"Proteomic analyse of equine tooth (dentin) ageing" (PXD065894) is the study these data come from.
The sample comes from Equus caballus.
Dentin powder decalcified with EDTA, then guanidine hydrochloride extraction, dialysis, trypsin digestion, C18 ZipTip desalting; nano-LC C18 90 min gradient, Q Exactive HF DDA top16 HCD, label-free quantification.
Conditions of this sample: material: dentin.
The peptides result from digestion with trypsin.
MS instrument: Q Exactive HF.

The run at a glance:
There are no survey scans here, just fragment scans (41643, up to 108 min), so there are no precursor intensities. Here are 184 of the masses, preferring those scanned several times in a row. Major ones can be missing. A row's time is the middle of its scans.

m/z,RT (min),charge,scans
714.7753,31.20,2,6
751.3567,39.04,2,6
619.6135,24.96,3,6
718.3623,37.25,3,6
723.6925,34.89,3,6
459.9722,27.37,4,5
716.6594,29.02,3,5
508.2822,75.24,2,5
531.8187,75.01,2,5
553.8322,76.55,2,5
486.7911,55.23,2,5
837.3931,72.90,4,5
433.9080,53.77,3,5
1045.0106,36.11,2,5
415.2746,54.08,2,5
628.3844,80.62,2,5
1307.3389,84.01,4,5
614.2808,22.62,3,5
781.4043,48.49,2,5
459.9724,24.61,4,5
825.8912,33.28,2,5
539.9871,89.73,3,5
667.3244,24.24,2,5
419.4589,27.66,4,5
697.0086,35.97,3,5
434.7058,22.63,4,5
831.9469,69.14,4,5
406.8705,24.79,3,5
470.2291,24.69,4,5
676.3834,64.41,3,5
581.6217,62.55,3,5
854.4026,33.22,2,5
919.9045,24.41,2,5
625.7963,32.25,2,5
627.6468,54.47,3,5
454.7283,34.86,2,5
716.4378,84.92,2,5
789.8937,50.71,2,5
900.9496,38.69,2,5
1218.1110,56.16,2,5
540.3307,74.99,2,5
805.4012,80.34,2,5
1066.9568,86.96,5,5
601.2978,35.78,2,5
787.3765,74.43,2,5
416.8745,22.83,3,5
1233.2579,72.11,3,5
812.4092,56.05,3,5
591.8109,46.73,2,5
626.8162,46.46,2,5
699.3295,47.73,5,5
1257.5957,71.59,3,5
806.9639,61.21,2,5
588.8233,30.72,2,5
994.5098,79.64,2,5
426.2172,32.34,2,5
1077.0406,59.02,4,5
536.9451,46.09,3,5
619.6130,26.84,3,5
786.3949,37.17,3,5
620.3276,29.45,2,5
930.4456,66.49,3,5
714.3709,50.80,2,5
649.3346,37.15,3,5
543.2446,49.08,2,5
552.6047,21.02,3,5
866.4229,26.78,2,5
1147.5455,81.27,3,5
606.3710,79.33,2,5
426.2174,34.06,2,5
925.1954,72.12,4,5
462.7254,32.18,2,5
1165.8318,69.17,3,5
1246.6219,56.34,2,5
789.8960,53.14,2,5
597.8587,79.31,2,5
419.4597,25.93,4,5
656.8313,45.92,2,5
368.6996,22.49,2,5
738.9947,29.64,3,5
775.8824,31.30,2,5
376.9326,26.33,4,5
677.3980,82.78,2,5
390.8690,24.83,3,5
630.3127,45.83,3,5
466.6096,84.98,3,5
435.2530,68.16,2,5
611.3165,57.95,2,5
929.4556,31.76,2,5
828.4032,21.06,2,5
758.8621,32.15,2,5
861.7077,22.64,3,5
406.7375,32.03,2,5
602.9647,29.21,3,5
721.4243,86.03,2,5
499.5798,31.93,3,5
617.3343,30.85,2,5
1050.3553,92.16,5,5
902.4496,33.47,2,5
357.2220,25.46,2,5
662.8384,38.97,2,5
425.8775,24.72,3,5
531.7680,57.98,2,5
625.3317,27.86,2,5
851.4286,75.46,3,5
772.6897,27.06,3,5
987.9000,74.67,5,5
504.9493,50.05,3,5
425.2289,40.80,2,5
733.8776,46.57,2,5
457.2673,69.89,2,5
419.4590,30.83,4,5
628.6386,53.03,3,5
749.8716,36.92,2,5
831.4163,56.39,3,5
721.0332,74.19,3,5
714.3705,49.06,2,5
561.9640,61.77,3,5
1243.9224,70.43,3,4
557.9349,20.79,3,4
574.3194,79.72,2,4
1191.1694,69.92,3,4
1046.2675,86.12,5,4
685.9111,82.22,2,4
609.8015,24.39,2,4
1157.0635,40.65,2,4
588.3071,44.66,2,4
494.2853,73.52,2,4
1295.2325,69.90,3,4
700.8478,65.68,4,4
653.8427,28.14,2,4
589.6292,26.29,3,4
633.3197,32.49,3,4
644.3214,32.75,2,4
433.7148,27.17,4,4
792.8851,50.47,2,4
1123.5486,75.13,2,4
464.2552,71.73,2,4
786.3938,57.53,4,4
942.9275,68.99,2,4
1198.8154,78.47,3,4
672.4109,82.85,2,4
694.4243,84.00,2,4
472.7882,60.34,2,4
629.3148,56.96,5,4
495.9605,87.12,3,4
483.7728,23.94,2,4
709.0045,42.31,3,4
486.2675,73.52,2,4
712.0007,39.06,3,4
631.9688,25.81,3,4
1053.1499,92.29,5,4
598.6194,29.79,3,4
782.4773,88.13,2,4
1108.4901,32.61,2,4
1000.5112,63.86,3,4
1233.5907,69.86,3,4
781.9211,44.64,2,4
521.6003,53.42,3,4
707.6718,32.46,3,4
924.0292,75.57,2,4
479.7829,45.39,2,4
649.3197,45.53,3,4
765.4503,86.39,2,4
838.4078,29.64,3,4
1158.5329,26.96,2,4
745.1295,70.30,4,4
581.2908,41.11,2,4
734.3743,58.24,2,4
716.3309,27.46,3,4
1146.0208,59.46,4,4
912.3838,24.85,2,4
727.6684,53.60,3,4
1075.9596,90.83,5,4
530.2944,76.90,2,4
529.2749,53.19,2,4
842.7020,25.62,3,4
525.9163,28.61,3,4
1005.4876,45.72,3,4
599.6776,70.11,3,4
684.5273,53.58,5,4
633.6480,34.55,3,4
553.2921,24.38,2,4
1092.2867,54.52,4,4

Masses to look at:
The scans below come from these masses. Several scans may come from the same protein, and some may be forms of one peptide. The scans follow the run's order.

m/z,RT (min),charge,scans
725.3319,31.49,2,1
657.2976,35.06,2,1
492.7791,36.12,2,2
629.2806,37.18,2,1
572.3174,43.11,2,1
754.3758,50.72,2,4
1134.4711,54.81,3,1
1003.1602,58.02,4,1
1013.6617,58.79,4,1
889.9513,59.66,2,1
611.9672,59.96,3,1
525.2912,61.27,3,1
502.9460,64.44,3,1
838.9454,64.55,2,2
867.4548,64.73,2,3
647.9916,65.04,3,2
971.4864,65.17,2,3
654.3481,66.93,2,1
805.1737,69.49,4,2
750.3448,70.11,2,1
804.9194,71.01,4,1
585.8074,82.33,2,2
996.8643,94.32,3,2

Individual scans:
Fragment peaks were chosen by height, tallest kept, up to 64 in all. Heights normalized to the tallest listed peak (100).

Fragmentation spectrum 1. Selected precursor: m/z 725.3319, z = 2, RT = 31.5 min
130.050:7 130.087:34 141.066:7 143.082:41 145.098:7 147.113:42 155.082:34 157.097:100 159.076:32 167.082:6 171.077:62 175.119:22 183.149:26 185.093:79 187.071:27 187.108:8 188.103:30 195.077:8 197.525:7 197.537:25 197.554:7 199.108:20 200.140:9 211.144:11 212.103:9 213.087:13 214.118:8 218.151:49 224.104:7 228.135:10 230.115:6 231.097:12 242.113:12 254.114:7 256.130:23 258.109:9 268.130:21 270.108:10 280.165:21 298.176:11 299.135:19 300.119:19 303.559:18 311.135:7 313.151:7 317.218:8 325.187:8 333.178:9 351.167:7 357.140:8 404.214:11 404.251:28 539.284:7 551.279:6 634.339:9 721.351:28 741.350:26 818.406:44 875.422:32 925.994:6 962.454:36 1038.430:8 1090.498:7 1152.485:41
Best candidate: SPLNC[+57.0215]DETESVAK
Probability: 99%
Runners-up: none in contention
Protein: Histidine-rich glycoprotein (hrg, A0A915VF08)
Ions assigned: 130.087 (y1-NH3); 147.113 (y1); 157.097 (a2); 167.082 (b2-H2O); 185.093 (b2); 200.140 (y2-H2O); 218.151 (y2); 280.165 (b3-H2O); 298.176 (b3); 317.218 (y3); 325.187 (internal-PLN); 404.251 (y4); 634.339 (y6); 1038.430 (y9); 1152.485 (y10)

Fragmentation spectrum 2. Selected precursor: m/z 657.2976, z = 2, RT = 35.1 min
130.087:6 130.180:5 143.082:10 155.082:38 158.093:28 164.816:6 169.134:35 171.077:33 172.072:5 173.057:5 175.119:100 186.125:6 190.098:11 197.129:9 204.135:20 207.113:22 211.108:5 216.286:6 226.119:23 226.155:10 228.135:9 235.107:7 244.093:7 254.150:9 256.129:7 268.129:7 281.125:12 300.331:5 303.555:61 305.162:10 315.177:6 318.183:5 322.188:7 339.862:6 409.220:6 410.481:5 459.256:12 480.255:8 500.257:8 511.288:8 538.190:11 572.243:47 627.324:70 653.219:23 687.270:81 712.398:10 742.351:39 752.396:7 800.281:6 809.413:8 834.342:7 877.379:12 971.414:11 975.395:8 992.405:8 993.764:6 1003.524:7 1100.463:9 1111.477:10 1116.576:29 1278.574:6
Best candidate: [+57.0215]-RENDDFASFR
Probability: 85%
Runners-up: none in contention
Protein: Histidine-rich glycoprotein (hrg, A0A915VF08)
Ions assigned: 158.093 (y1-NH3); 175.119 (y1); 207.113 (internal-SF-CO); 235.107 (internal-SF); 244.093 (internal-EN); 305.162 (y2-NH3); 315.177 (a2); 322.188 (y2); 409.220 (y3); 480.255 (y4); 572.243 (b4); 627.324 (y5); 687.270 (b5); 742.351 (y6); 834.342 (b6); 971.414 (y8); 992.405 (b8); 1100.463 (y9)

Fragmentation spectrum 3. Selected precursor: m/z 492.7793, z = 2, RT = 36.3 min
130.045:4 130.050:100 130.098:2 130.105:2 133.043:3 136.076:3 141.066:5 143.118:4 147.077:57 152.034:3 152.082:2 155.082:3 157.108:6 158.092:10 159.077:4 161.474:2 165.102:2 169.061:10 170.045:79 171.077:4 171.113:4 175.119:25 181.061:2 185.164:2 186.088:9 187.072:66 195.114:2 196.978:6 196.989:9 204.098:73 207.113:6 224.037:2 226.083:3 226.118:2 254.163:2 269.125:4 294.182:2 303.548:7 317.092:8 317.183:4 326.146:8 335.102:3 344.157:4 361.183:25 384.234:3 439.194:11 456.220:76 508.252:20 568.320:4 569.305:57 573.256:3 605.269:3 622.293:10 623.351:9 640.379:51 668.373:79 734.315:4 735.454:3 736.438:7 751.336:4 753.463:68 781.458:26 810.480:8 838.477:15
Best candidate: RPSDIVIGQ
Probability: 99%
Runners-up: none in contention
Protein: Histidine-rich glycoprotein (hrg, A0A915VF08)
Ions assigned: 130.050 (y1-NH3); 143.118 (internal-IG-CO); 147.077 (y1); 171.113 (internal-IG); 186.088 (y2-H2O); 187.072 (y2-NH3); 204.098 (y2); 254.163 (b2); 317.183 (y3); 439.194 (b4-NH3); 456.220 (b4); 569.305 (b5); 640.379 (a6); 668.373 (b6); 753.463 (a7); 781.458 (b7); 810.480 (a8); 838.477 (b8)

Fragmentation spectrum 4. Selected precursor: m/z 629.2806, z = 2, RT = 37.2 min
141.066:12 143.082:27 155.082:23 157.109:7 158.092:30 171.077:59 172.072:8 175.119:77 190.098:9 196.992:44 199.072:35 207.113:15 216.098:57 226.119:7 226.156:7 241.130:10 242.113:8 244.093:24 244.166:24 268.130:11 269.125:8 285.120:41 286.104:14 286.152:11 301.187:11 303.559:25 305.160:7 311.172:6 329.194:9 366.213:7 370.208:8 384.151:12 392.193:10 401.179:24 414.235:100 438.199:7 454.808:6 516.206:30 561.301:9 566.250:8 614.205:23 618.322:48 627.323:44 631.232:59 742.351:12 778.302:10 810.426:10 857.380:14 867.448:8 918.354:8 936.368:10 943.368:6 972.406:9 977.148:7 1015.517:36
Relative to scan 2, this peptide measures about 56.03 Da lighter. The peaks in common include that scan's y1, y5 and y6. Shifted by that mass: scan 2's b4 to 516.206, b5 to 631.232, b6 to 778.302, b8 to 936.368.
Best candidate: REN[+0.9840]DDFASFR
Probability: 99%
Runners-up: none in contention
Protein: Histidine-rich glycoprotein (hrg, A0A915VF08)
Ions assigned: 157.109 (y1-H2O); 158.092 (y1-NH3); 175.119 (y1); 269.125 (b2-NH3); 286.152 (b2); 305.160 (y2-NH3); 384.151 (b3-NH3); 392.193 (y3-NH3); 401.179 (b3); 516.206 (b4); 614.205 (b5-NH3); 627.323 (y5); 631.232 (b5); 742.351 (y6); 778.302 (b6); 857.380 (y7); 918.354 (b8-H2O); 936.368 (b8); 972.406 (y8)

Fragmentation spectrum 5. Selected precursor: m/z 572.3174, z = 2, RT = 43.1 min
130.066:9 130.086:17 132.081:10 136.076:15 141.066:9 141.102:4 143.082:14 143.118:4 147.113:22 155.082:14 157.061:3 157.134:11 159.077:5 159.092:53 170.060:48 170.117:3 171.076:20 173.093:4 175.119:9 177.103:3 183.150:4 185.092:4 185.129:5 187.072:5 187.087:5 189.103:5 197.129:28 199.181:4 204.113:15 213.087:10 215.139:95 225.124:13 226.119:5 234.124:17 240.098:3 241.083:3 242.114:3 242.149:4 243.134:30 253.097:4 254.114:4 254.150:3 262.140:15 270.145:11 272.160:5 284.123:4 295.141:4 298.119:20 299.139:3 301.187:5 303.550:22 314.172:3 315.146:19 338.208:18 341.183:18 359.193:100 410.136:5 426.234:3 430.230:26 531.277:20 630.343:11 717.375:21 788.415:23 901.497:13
Best candidate: ELLASVTAPN[+0.9840]K
Probability: 99%
Runners-up: none in contention
Protein: Serpin family F member 1 (SERPINF1, A0A9L0TIY3)
Ions assigned: 130.086 (y1-NH3); 141.066 (internal-AS-H2O); 147.113 (y1); 155.082 (internal-TA-H2O); 157.134 (internal-LA-CO); 159.077 (internal-AS); 173.093 (internal-TA); 185.092 (internal-PN[+0.9840]-CO); 185.129 (internal-LA); 213.087 (internal-PN[+0.9840]); 215.139 (a2); 225.124 (b2-H2O); 243.134 (b2); 254.150 (internal-LAS-H2O); 262.140 (y2); 270.145 (internal-TAP); 272.160 (internal-LAS); 284.123 (internal-APN[+0.9840]); 338.208 (b3-H2O); 341.183 (y3-H2O); 359.193 (y3); 430.230 (y4); 531.277 (y5); 630.343 (y6); 717.375 (y7); 788.415 (y8); 901.497 (y9)

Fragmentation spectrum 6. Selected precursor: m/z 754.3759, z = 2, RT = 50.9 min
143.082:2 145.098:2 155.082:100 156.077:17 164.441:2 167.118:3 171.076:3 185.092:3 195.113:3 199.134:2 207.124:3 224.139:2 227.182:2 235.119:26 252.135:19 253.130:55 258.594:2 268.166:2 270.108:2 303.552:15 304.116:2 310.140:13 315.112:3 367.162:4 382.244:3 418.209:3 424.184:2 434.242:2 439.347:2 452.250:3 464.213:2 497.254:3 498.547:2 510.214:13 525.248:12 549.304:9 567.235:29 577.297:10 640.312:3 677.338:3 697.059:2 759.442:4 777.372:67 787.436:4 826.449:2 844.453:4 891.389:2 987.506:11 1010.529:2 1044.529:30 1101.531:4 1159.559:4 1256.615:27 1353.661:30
Best candidate: GPPPDGPLPLGPC[+57.0215]PH
Probability: 99%
Runners-up: none in contention
Protein: Histidine-rich glycoprotein (hrg, A0A915VF08)
Ions assigned: 155.082 (b2); 156.077 (y1); 167.118 (internal-PP-CO); 195.113 (internal-PP); 224.139 (a3); 235.119 (y2-H2O); 252.135 (b3); 253.130 (y2); 268.166 (internal-GPL); 270.108 (internal-PDG); 310.140 (internal-PPD); 315.112 (internal-GPC[+57.0215]); 367.162 (internal-PPDG); 464.213 (b5); 510.214 (y4); 525.248 (internal-PLGPC[+57.0215]); 567.235 (y5); 577.297 (internal-PPDGPL); 677.338 (y13^2+); 777.372 (y7); 987.506 (y9); 1044.529 (y10); 1159.559 (y11); 1256.615 (y12); 1353.661 (y13)

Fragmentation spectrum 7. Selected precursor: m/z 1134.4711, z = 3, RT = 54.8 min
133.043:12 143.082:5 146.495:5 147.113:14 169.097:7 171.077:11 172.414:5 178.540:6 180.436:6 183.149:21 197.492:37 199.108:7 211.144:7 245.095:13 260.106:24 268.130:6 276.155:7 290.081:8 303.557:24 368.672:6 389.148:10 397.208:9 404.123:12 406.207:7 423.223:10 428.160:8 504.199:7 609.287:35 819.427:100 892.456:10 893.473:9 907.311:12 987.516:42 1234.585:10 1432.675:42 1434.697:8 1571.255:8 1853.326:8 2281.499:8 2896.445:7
Best candidate: VC[+57.0215]ELDENNSPM[+15.9949]C[+57.0215]VC[+57.0215]QDPTSC[+57.0215]PAPIGEFEK isolated at M+2
Probability: 25%
Runners-up: VC[+57.0215]ELDENN[+0.9840]SPM[+15.9949]C[+57.0215]VC[+57.0215]QDPTSC[+57.0215]PAPIGEFEK isolated at M+1 (prob. 25%); VC[+57.0215]ELDEN[+0.9840]NSPM[+15.9949]C[+57.0215]VC[+57.0215]QDPTSC[+57.0215]PAPIGEFEK isolated at M+1 (prob. 20%); VC[+57.0215]ELDENNSP[+15.9949]MC[+57.0215]VC[+57.0215]QDPTSC[+57.0215]PAPIGEFEK isolated at M+2 (prob. 10%)
Protein: SPARC (SPARC, F7APH4)
Ions assigned, taking the likeliest candidate: 133.043 (imm(C(cam))); 147.113 (y1); 169.097 (internal-PA); 183.149 (internal-PI-CO); 199.108 (internal-PT); 211.144 (internal-PI); 245.095 (internal-PM[+15.9949]); 260.106 (b2); 276.155 (y2); 290.081 (internal-C[+57.0215]E); 389.148 (b3); 397.208 (internal-PIGE); 404.123 (internal-C[+57.0215]QD); 423.223 (y3); 609.287 (y5); 819.427 (y7); 987.516 (y9); 1234.585 (y11); 1432.675 (y13)

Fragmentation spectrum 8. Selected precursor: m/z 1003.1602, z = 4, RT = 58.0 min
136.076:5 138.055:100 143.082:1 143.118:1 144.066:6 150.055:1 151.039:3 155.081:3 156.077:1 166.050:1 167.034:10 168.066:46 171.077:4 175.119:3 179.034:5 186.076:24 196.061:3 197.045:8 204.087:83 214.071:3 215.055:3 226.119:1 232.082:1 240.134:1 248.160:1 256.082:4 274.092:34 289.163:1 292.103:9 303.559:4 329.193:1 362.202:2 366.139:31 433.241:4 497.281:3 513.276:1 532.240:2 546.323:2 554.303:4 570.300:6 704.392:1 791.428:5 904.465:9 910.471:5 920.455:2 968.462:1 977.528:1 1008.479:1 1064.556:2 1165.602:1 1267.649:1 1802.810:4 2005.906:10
Best candidate: DFN[+2204.7724]C[+57.0215]TTSSVSSALANTK isolated at M+2
Probability: 90%
Runners-up: none in contention
Protein: Histidine-rich glycoprotein (hrg, A0A915VF08)
Ions assigned: 138.055 (HexNAc fragment); 144.066 (HexNAc fragment); 168.066 (HexNAc-2H2O); 186.076 (HexNAc-H2O); 204.087 (HexNAc); 248.160 (y2); 274.092 (NeuAc-H2O); 292.103 (NeuAc); 362.202 (y3); 366.139 (HexHexNAc); 433.241 (y4); 546.323 (y5); 704.392 (y7); 791.428 (y8); 977.528 (y10); 1064.556 (y11); 1165.602 (y12); 1802.810 (Y0); 2005.906 (Y1)

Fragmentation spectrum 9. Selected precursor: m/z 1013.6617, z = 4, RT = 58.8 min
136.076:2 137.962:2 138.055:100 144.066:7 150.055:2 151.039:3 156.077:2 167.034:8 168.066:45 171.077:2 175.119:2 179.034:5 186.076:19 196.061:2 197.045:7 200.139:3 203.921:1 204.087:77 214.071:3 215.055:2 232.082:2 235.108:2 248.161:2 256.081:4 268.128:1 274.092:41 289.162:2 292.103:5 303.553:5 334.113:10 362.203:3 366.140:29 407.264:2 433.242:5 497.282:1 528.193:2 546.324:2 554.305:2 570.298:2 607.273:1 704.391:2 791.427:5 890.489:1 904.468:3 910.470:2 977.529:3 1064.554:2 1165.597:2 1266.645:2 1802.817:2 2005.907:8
Best candidate: DFNC[+57.0215]TTSSVSSALANTK plus an N-glycan near 2247 Da; its composition is open, taking the precursor as the M+2 isotope peak
Probability: 90%
Runners-up: none in contention
Protein: Histidine-rich glycoprotein (hrg, A0A915VF08)
Ions assigned: 138.055 (HexNAc fragment); 144.066 (HexNAc fragment); 168.066 (HexNAc-2H2O); 186.076 (HexNAc-H2O); 204.087 (HexNAc); 235.108 (a2); 248.161 (y2); 274.092 (NeuAc-H2O); 292.103 (NeuAc); 362.203 (y3); 366.140 (HexHexNAc); 433.242 (y4); 528.193 (Hex2HexNAc); 546.324 (y5); 704.391 (y7); 791.427 (y8); 890.489 (y9); 977.529 (y10); 1064.554 (y11); 1165.597 (y12); 1266.645 (y13); 1802.817 (Y0); 2005.907 (Y1)

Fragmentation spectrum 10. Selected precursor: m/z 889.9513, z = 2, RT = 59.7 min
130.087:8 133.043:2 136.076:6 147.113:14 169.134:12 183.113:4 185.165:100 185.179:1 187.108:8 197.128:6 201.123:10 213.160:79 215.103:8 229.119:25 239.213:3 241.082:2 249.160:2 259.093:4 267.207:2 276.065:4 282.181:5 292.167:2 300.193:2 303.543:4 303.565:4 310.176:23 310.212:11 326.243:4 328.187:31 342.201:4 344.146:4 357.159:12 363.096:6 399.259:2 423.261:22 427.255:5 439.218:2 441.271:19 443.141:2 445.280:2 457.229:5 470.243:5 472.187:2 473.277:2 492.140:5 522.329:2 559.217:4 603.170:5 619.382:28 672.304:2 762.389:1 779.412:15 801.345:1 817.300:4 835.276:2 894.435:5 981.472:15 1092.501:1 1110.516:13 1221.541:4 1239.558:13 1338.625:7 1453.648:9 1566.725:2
Best candidate: LVLDVEESDC[+57.0215]PVLYK
Probability: 99%
Runners-up: none in contention
Protein: Histidine-rich glycoprotein (hrg, A0A915VF08)
Ions assigned: 130.087 (y1-NH3); 133.043 (imm(C(cam))); 136.076 (imm(Y)); 147.113 (y1); 169.134 (internal-PV-CO); 185.165 (a2); 187.108 (internal-DV-CO); 197.128 (internal-PV); 201.123 (internal-LD-CO); 213.160 (b2); 215.103 (internal-DV); 229.119 (internal-LD); 241.082 (internal-EE-H2O); 259.093 (internal-EE); 276.065 (internal-DC[+57.0215]); 292.167 (y2-H2O); 310.176 (y2); 310.212 (internal-PVL); 326.243 (b3); 328.187 (internal-VLD); 344.146 (internal-DVE); 357.159 (internal-C[+57.0215]PV); 363.096 (internal-SDC[+57.0215]); 423.261 (y3); 427.255 (internal-VLDV); 441.271 (b4); 457.229 (internal-LDVE); 470.243 (internal-C[+57.0215]PVL); 472.187 (internal-DC[+57.0215]PV); 473.277 (internal-PVLY); 492.140 (internal-ESDC[+57.0215]); 522.329 (y4); 619.382 (y5); 762.389 (y6-NH3); 779.412 (y6); 894.435 (y7); 981.472 (y8); 1092.501 (y9-H2O); 1110.516 (y9); 1221.541 (y10-H2O); 1239.558 (y10); 1338.625 (y11); 1453.648 (y12); 1566.725 (y13)

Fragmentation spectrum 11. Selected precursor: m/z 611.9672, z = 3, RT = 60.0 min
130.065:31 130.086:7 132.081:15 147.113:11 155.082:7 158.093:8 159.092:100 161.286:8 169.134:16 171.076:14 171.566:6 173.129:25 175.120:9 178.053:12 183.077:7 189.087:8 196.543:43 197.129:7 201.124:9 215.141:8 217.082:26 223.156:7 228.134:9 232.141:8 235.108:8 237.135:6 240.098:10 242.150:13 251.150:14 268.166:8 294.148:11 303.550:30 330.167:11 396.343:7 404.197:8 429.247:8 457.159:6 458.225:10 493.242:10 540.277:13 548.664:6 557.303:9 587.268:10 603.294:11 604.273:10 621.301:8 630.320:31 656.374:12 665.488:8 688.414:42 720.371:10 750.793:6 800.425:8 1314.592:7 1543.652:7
Best candidate: TDLQEINNWVQAQM[+15.9949]K
Probability: 99%
Runners-up: none in contention
Protein: Serpin family F member 1 (SERPINF1, A0A9L0TIY3)
Ions assigned: 130.086 (y1-NH3); 147.113 (y1); 159.092 (imm(W)); 189.087 (a2); 217.082 (b2); 294.148 (y2); 330.167 (b3); 404.197 (y3-H2O); 429.247 (y4-CH4SO); 458.225 (b4); 493.242 (y4); 557.303 (y5-CH4SO); 587.268 (b5); 604.273 (y5-NH3); 621.301 (y5); 656.374 (y6-CH4SO); 720.371 (y6)

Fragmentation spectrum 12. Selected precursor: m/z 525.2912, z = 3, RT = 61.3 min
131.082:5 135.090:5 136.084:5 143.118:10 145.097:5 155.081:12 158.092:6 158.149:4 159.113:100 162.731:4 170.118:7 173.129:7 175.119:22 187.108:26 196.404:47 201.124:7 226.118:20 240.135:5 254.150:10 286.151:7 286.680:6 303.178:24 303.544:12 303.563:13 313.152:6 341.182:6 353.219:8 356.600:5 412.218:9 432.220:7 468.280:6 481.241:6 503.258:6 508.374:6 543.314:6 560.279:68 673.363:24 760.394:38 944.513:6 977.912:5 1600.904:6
Best candidate: SVATALSALSLGAEQR
Probability: 99%
Runners-up: none in contention
Protein: Serpin family F member 1 (SERPINF1, A0A9L0TIY3)
Ions assigned: 158.092 (y1-NH3); 159.113 (a2); 173.129 (internal-LS-CO); 175.119 (y1); 187.108 (b2); 201.124 (internal-LS); 240.135 (b3-H2O); 286.151 (y2-NH3); 303.178 (y2); 341.182 (b4-H2O); 412.218 (b5-H2O); 432.220 (y3); 503.258 (y4); 543.314 (b6); 560.279 (y5); 673.363 (y6); 760.394 (y7); 944.513 (y9)

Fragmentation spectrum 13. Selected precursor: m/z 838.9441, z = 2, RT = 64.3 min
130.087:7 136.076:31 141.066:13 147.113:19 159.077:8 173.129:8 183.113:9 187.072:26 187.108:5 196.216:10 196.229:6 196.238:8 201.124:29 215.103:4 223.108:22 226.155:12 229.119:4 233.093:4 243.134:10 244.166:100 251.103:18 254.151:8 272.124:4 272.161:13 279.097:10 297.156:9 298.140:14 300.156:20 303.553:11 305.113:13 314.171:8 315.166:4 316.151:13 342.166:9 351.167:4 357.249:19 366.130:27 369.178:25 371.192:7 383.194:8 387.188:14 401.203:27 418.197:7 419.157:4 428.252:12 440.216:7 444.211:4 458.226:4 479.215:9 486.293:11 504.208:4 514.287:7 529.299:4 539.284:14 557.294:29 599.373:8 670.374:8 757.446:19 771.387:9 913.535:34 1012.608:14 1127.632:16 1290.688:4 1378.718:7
Best candidate: ADLSYDVGVSALEIPK
Probability: 99%
Runners-up: none in contention
Protein: Histidine-rich glycoprotein (hrg, A0A915VF08)
Ions assigned: 130.087 (y1-NH3); 136.076 (imm(Y)); 147.113 (y1); 159.077 (a2); 173.129 (internal-LS-CO); 183.113 (internal-LS-H2O); 187.072 (b2); 187.108 (internal-VS); 201.124 (internal-LS); 215.103 (internal-DV); 223.108 (internal-SY-CO); 226.155 (y2-H2O); 229.119 (internal-DL); 233.093 (internal-SY-H2O); 243.134 (internal-LE); 244.166 (y2); 251.103 (internal-SY); 272.124 (internal-DVG); 272.161 (a3); 279.097 (internal-YD); 298.140 (internal-DLS-H2O); 300.156 (b3); 314.171 (internal-ALE); 315.166 (internal-GVSA); 316.151 (internal-DLS); 357.249 (y3); 366.130 (internal-SYD); 369.178 (b4-H2O); 371.192 (internal-DVGV); 387.188 (b4); 401.203 (internal-SALE); 479.215 (internal-DLSY); 486.293 (y4); 599.373 (y5); 757.446 (y7); 913.535 (y9); 1012.608 (y10); 1127.632 (y11); 1290.688 (y12)

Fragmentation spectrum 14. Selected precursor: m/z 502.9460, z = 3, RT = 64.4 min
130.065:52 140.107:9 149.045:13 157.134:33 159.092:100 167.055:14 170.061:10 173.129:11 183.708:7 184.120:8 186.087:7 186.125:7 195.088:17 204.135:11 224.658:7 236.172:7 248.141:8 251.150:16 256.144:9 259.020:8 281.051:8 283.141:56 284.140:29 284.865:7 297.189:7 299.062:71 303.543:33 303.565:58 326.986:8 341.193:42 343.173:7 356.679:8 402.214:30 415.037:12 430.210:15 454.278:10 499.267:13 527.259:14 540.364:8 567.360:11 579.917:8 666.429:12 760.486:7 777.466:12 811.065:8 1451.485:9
Best candidate: PGQFPWQVLLHGK
Probability: 99%
Runners-up: none in contention
Protein: Coagulation factor IX (F9, F6RFT9)
Ions assigned: 159.092 (imm(W)); 186.125 (y2-H2O); 204.135 (y2); 283.141 (b3); 341.193 (y3); 402.214 (a4); 430.210 (b4); 454.278 (y4); 499.267 (a5); 527.259 (b5); 567.360 (y5); 666.429 (y6); 777.466 (y7-NH3)

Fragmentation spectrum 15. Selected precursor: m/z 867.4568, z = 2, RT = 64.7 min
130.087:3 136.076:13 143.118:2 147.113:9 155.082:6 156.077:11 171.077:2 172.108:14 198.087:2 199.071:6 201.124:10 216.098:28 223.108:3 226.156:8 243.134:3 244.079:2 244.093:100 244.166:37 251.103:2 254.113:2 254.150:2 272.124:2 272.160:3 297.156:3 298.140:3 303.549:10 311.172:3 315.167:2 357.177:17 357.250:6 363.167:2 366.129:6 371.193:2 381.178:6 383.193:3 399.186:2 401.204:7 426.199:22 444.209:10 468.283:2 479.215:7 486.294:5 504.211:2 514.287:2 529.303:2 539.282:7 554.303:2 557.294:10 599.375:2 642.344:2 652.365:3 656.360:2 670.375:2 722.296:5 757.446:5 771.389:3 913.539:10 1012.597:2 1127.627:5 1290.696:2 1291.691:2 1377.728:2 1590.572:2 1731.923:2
Relative to scan 13, this peptide measures about 57.03 Da heavier. The peaks in common include scan 13's y3, y4, y5, y7, y9, y10, y11 and y12. Moved by the same mass: scan 13's b2 to 244.093, b3 to 357.177, b4 to 444.209.
Best candidate: [+57.0215]-ADLSYDVGVSALEIPK
Probability: 75%
Runners-up: none in contention
Protein: Histidine-rich glycoprotein (hrg, A0A915VF08), if the peptide is right
Ions assigned: 130.087 (y1-NH3); 136.076 (imm(Y)); 147.113 (y1); 201.124 (internal-LS); 216.098 (a2); 223.108 (internal-SY-CO); 226.156 (y2-H2O); 243.134 (internal-LE); 244.093 (b2); 244.166 (y2); 251.103 (internal-SY); 254.150 (internal-SAL-H2O); 272.124 (internal-DVG); 272.160 (internal-SAL); 315.167 (internal-GVSA); 357.177 (b3); 357.250 (y3); 366.129 (internal-SYD); 371.193 (internal-DVGV); 401.204 (internal-SALE); 426.199 (b4-H2O); 444.209 (b4); 468.283 (y4-H2O); 479.215 (internal-DLSY); 486.294 (y4); 599.375 (y5); 722.296 (b6); 757.446 (y7); 913.539 (y9); 1012.597 (y10); 1127.627 (y11); 1290.696 (y12); 1291.691 (y12 isotope); 1377.728 (y13)

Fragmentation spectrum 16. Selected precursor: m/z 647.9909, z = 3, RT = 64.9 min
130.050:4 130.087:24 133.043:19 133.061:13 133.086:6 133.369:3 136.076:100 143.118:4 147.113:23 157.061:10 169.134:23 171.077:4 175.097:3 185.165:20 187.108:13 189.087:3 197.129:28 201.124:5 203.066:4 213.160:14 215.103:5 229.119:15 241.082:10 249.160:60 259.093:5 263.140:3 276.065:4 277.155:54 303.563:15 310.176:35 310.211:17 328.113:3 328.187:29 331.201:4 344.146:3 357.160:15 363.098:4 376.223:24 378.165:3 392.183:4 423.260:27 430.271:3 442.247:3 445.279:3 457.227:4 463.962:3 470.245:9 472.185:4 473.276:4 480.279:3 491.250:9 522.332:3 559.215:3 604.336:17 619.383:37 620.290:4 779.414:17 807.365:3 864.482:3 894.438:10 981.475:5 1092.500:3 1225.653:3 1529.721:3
Relative to scan 10, the neutral mass is about 163.06 Da heavier. Shared peaks include scan 10's y1, y2, y3, y4, y5, y6, y7 and y8. Moved by the same mass: scan 10's b2 to 376.223 (b3 here), b4 to 604.336 (b5 here).
Best candidate: YLVLDVEESDC[+57.0215]PVLYK
Probability: 99%
Runners-up: none in contention
Protein: Histidine-rich glycoprotein (hrg, A0A915VF08)
Ions assigned: 130.087 (y1-NH3); 133.043 (imm(C(cam))); 136.076 (imm(Y)); 147.113 (y1); 169.134 (internal-PV-CO); 185.165 (internal-LV-CO); 187.108 (internal-DV-CO); 197.129 (internal-PV); 201.124 (internal-LD-CO); 203.066 (internal-SD); 213.160 (internal-LV); 215.103 (internal-DV); 229.119 (internal-LD); 241.082 (internal-EE-H2O); 249.160 (a2); 259.093 (internal-EE); 276.065 (internal-DC[+57.0215]); 277.155 (b2); 310.176 (y2); 310.211 (internal-PVL); 328.187 (internal-VLD); 344.146 (internal-DVE); 357.160 (internal-C[+57.0215]PV); 363.098 (internal-SDC[+57.0215]); 376.223 (b3); 423.260 (y3); 457.227 (internal-LDVE); 470.245 (internal-C[+57.0215]PVL); 472.185 (internal-DC[+57.0215]PV); 473.276 (internal-PVLY); 522.332 (y4); 604.336 (b5); 619.383 (y5); 620.290 (y10^2+); 779.414 (y6); 894.438 (y7); 981.475 (y8); 1092.500 (y9-H2O)

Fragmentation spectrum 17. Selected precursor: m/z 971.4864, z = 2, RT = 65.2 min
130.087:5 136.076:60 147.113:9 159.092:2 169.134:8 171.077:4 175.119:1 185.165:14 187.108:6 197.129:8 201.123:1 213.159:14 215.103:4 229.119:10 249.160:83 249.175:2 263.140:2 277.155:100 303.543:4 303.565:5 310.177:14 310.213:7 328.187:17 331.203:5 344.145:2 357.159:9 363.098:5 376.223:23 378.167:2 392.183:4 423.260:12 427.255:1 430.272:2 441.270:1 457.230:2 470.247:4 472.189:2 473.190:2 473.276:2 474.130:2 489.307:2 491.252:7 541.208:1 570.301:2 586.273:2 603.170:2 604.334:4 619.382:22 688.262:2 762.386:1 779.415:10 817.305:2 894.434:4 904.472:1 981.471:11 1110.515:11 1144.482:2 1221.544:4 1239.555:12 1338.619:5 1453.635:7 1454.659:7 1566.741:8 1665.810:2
The same neutral mass as scan 16, at another charge and at about the same time. The peaks in common include that scan's b5, y1, y2, y3, y5, y6, y7 and y8.
Best candidate: YLVLDVEESDC[+57.0215]PVLYK
Probability: 99%
Runners-up: none in contention
Protein: Histidine-rich glycoprotein (hrg, A0A915VF08)
Ions assigned: 130.087 (y1-NH3); 136.076 (imm(Y)); 147.113 (y1); 169.134 (internal-PV-CO); 185.165 (internal-LV-CO); 187.108 (internal-DV-CO); 197.129 (internal-PV); 201.123 (internal-LD-CO); 213.159 (internal-LV); 215.103 (internal-DV); 229.119 (internal-LD); 249.160 (a2); 277.155 (b2); 310.177 (y2); 310.213 (internal-PVL); 328.187 (internal-VLD); 344.145 (internal-DVE); 357.159 (internal-C[+57.0215]PV); 363.098 (internal-SDC[+57.0215]); 376.223 (b3); 423.260 (y3); 427.255 (internal-VLDV); 441.270 (internal-LVLD); 457.230 (internal-LDVE); 470.247 (internal-C[+57.0215]PVL); 472.189 (internal-DC[+57.0215]PV); 473.190 (internal-DVEE); 473.276 (internal-PVLY); 489.307 (b4); 604.334 (b5); 619.382 (y5); 762.386 (y6-NH3); 779.415 (y6); 894.434 (y7); 981.471 (y8); 1110.515 (y9); 1221.544 (y10-H2O); 1239.555 (y10); 1338.619 (y11); 1566.741 (y13); 1665.810 (y14)

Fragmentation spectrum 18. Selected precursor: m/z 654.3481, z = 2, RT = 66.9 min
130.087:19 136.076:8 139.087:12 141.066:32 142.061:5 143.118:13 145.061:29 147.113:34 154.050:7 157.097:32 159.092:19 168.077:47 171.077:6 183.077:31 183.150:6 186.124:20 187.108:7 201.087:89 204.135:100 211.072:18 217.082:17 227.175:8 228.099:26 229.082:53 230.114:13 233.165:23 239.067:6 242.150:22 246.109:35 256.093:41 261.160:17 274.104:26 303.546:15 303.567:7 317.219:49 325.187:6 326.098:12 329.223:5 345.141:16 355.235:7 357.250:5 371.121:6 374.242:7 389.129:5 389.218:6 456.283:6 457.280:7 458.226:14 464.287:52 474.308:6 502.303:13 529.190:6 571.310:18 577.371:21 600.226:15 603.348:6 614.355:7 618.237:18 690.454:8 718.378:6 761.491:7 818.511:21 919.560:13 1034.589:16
Best candidate: [+57.0215]-DTDTGALLFIGK
Probability: 70%
Runners-up: D[+57.0215]TDTGALLFIGK (prob. 5%)
The doubt is over which residue is modified.
Protein: Serpin family F member 1 (SERPINF1, A0A9L0TIY3), if the peptide is right
Ions assigned, taking the likeliest candidate: 130.087 (y1-NH3); 145.061 (a1); 147.113 (y1); 186.124 (y2-H2O); 187.108 (y2-NH3); 204.135 (y2); 217.082 (internal-TD); 227.175 (internal-LL); 230.114 (internal-TGA); 233.165 (internal-LF-CO); 242.150 (internal-GAL); 246.109 (a2); 256.093 (b2-H2O); 261.160 (internal-LF); 274.104 (b2); 317.219 (y3); 345.141 (internal-DTGA); 355.235 (internal-GALL); 371.121 (b3-H2O); 374.242 (internal-LLF); 389.129 (b3); 464.287 (y4); 529.190 (b5-H2O); 577.371 (y5); 600.226 (b6-H2O); 618.237 (b6); 690.454 (y6); 761.491 (y7); 818.511 (y8); 919.560 (y9); 1034.589 (y10)

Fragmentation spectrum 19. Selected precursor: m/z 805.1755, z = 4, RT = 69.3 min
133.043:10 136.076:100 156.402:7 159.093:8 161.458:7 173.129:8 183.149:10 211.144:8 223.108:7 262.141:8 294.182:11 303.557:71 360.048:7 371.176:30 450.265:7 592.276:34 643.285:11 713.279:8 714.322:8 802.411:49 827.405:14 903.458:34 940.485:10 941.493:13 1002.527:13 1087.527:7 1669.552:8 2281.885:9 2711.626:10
Best candidate: YNHDIALLELDKPLTLNSYVTPIC[+57.0215]VADK isolated at M+2
Probability: 90%
Runners-up: none in contention
Protein: Coagulation factor IX (F9, F6RFT9)
Ions assigned: 133.043 (imm(C(cam))); 136.076 (imm(Y)); 183.149 (internal-PL-CO); 211.144 (internal-PL); 262.141 (y2); 371.176 (internal-PIC[+57.0215]); 592.276 (y5); 643.285 (b5); 714.322 (b6); 802.411 (y7); 827.405 (b7); 903.458 (y8); 940.485 (b8); 941.493 (b8 isotope); 1002.527 (y9)

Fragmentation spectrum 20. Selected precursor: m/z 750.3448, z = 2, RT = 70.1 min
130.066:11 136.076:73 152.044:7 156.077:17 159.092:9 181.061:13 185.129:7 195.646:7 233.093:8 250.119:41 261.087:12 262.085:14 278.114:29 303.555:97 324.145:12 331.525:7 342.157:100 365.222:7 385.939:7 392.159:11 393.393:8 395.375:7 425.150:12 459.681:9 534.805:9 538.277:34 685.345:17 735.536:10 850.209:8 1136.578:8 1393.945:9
Best candidate: NYNM[+15.9949]YIFPVHW
Probability: 99%
Runners-up: none in contention
Protein: SPARC (SPARC, F7APH4)
Ions assigned: 136.076 (imm(Y)); 159.092 (imm(W)); 250.119 (a2); 261.087 (b2-NH3); 262.085 (internal-NM[+15.9949]); 278.114 (b2); 324.145 (y2-H2O); 342.157 (y2); 392.159 (b3); 425.150 (internal-YNM[+15.9949]); 538.277 (y4); 685.345 (y5)

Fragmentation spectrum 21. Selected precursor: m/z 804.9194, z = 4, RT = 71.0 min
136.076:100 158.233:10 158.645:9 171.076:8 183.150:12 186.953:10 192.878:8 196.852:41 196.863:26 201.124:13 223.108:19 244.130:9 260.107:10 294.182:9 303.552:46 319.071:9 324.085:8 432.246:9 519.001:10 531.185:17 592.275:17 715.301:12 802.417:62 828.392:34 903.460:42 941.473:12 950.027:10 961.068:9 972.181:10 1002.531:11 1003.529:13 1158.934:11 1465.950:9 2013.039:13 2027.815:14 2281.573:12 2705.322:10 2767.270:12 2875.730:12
Best candidate: YN[+0.9840]HDIALLELDKPLTLNSYVTPIC[+57.0215]VADK
Probability: 85%
Runners-up: none in contention
Protein: Coagulation factor IX (F9, F6RFT9)
Ions assigned: 136.076 (imm(Y)); 201.124 (internal-VT); 244.130 (y2-H2O); 260.107 (internal-C[+57.0215]V); 432.246 (y4); 531.185 (b4); 592.275 (y5); 715.301 (b6); 802.417 (y7); 828.392 (b7); 903.460 (y8); 941.473 (b8); 1002.531 (y9); 1003.529 (y9 isotope)

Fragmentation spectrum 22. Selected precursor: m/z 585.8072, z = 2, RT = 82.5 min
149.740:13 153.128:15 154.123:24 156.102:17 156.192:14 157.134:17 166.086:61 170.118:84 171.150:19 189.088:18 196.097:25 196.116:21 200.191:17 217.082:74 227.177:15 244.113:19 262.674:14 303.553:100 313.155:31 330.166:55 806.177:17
Best candidate: SELLQVSTFF
Probability: 75%
Runners-up: none in contention
Protein: Histidine-rich glycoprotein (hrg, A0A915VF08), if the peptide is right
Ions assigned: 166.086 (y1); 189.088 (a2); 217.082 (b2); 313.155 (y2); 330.166 (b3)

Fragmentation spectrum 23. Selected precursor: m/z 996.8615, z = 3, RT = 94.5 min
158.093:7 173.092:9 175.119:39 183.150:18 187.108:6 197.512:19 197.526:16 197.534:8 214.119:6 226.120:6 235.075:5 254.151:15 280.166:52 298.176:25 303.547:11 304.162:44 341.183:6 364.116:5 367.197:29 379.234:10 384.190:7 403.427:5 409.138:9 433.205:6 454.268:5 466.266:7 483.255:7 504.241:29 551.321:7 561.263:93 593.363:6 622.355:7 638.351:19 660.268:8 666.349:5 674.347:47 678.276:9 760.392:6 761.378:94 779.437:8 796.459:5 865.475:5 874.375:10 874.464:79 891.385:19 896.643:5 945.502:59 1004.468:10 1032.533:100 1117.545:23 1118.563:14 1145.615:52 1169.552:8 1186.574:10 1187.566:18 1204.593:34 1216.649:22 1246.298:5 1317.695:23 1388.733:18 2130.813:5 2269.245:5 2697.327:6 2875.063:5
Best candidate: SSM[+15.9949]SPTANVLLSPLSVATALSALSLGAEQ[+0.9840]R
Probability: 98%
Runners-up: none in contention
Protein: Serpin family F member 1 (SERPINF1, A0A9L0TIY3)
Ions assigned: 158.093 (y1-NH3); 173.092 (internal-TA); 175.119 (y1); 187.108 (internal-SV); 214.119 (internal-NV); 235.075 (internal-SM[+15.9949]); 280.166 (internal-LSP-H2O); 298.176 (internal-LSP); 304.162 (y2); 384.190 (internal-PTAN); 409.138 (b4); 433.205 (y3); 483.255 (internal-PTANV); 504.241 (y4); 561.263 (y5); 660.268 (b7-H2O); 674.347 (y6); 678.276 (b7); 761.378 (y7); 874.464 (y8); 891.385 (b9); 945.502 (y9); 1004.468 (b10); 1032.533 (y10); 1117.545 (b11); 1145.615 (y11); 1186.574 (b12-H2O); 1187.566 (b12-NH3); 1204.593 (b12); 1216.649 (y12); 1317.695 (y13); 1388.733 (y14)

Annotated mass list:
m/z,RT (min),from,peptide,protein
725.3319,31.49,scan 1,SPLNC[+57.0215]DETESVAK,hrg
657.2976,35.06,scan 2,[+57.0215]-RENDDFASFR,hrg
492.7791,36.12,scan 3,RPSDIVIGQ,hrg
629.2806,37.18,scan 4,REN[+0.9840]DDFASFR,hrg
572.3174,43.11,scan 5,ELLASVTAPN[+0.9840]K,SERPINF1
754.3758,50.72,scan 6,GPPPDGPLPLGPC[+57.0215]PH,hrg
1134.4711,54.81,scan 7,VC[+57.0215]ELDENNSPM[+15.9949]C[+57.0215]VC[+57.0215]QDPTSC[+57.0215]PAPIGEFEK isolated at M+2 (modification uncertain),SPARC
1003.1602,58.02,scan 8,DFN[+2204.7724]C[+57.0215]TTSSVSSALANTK isolated at M+2,hrg
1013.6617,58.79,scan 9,"DFNC[+57.0215]TTSSVSSALANTK carrying about 2247 Da of N-glycan of unsettled composition, taking the precursor as the M+2 isotope peak",hrg
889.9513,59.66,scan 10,LVLDVEESDC[+57.0215]PVLYK,hrg
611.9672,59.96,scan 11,TDLQEINNWVQAQM[+15.9949]K,SERPINF1
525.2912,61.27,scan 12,SVATALSALSLGAEQR,SERPINF1
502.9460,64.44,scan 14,PGQFPWQVLLHGK,Coagulation factor IX (F6RFT9)
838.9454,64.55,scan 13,ADLSYDVGVSALEIPK,hrg
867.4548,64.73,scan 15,[+57.0215]-ADLSYDVGVSALEIPK (uncertain),"hrg, if the peptide is right"
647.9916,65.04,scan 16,YLVLDVEESDC[+57.0215]PVLYK,hrg
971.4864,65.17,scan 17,YLVLDVEESDC[+57.0215]PVLYK,hrg
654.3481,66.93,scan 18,[+57.0215]-DTDTGALLFIGK (uncertain),"SERPINF1, if the peptide is right"
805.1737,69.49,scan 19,YNHDIALLELDKPLTLNSYVTPIC[+57.0215]VADK isolated at M+2,Coagulation factor IX (F6RFT9)
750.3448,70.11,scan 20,NYNM[+15.9949]YIFPVHW,SPARC
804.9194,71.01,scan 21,YN[+0.9840]HDIALLELDKPLTLNSYVTPIC[+57.0215]VADK,Coagulation factor IX (F6RFT9)
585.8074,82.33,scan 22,SELLQVSTFF (uncertain),"hrg, if the peptide is right"
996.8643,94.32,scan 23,SSM[+15.9949]SPTANVLLSPLSVATALSALSLGAEQ[+0.9840]R,SERPINF1

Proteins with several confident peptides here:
- Scans 1, 2, 3, 4, 6, 8, 9, 10, 13, 16 and 17: 8 peptides of Histidine-rich glycoprotein (hrg, A0A915VF08). These scans cover residues 23-35, 71-86, 99-107, 126-142, 170-179, 223-238 and 324-338 of its 509 residues. Scans 15 and 22 may belong here too.
- Scans 5, 11, 12 and 23: 4 peptides of Serpin family F member 1 (SERPINF1, A0A9L0TIY3). These scans cover residues 79-108, 133-143 and 184-198 of its 426 residues. Scan 18 may belong here too.
- Scans 7 and 20: 2 peptides of SPARC (SPARC, F7APH4). These scans cover residues 165-193 and 306-316 of its 386 residues.
- Scans 14, 19 and 21: 2 peptides of Coagulation factor IX (F9, F6RFT9). These scans cover residues 231-243 and 308-335 of its 457 residues.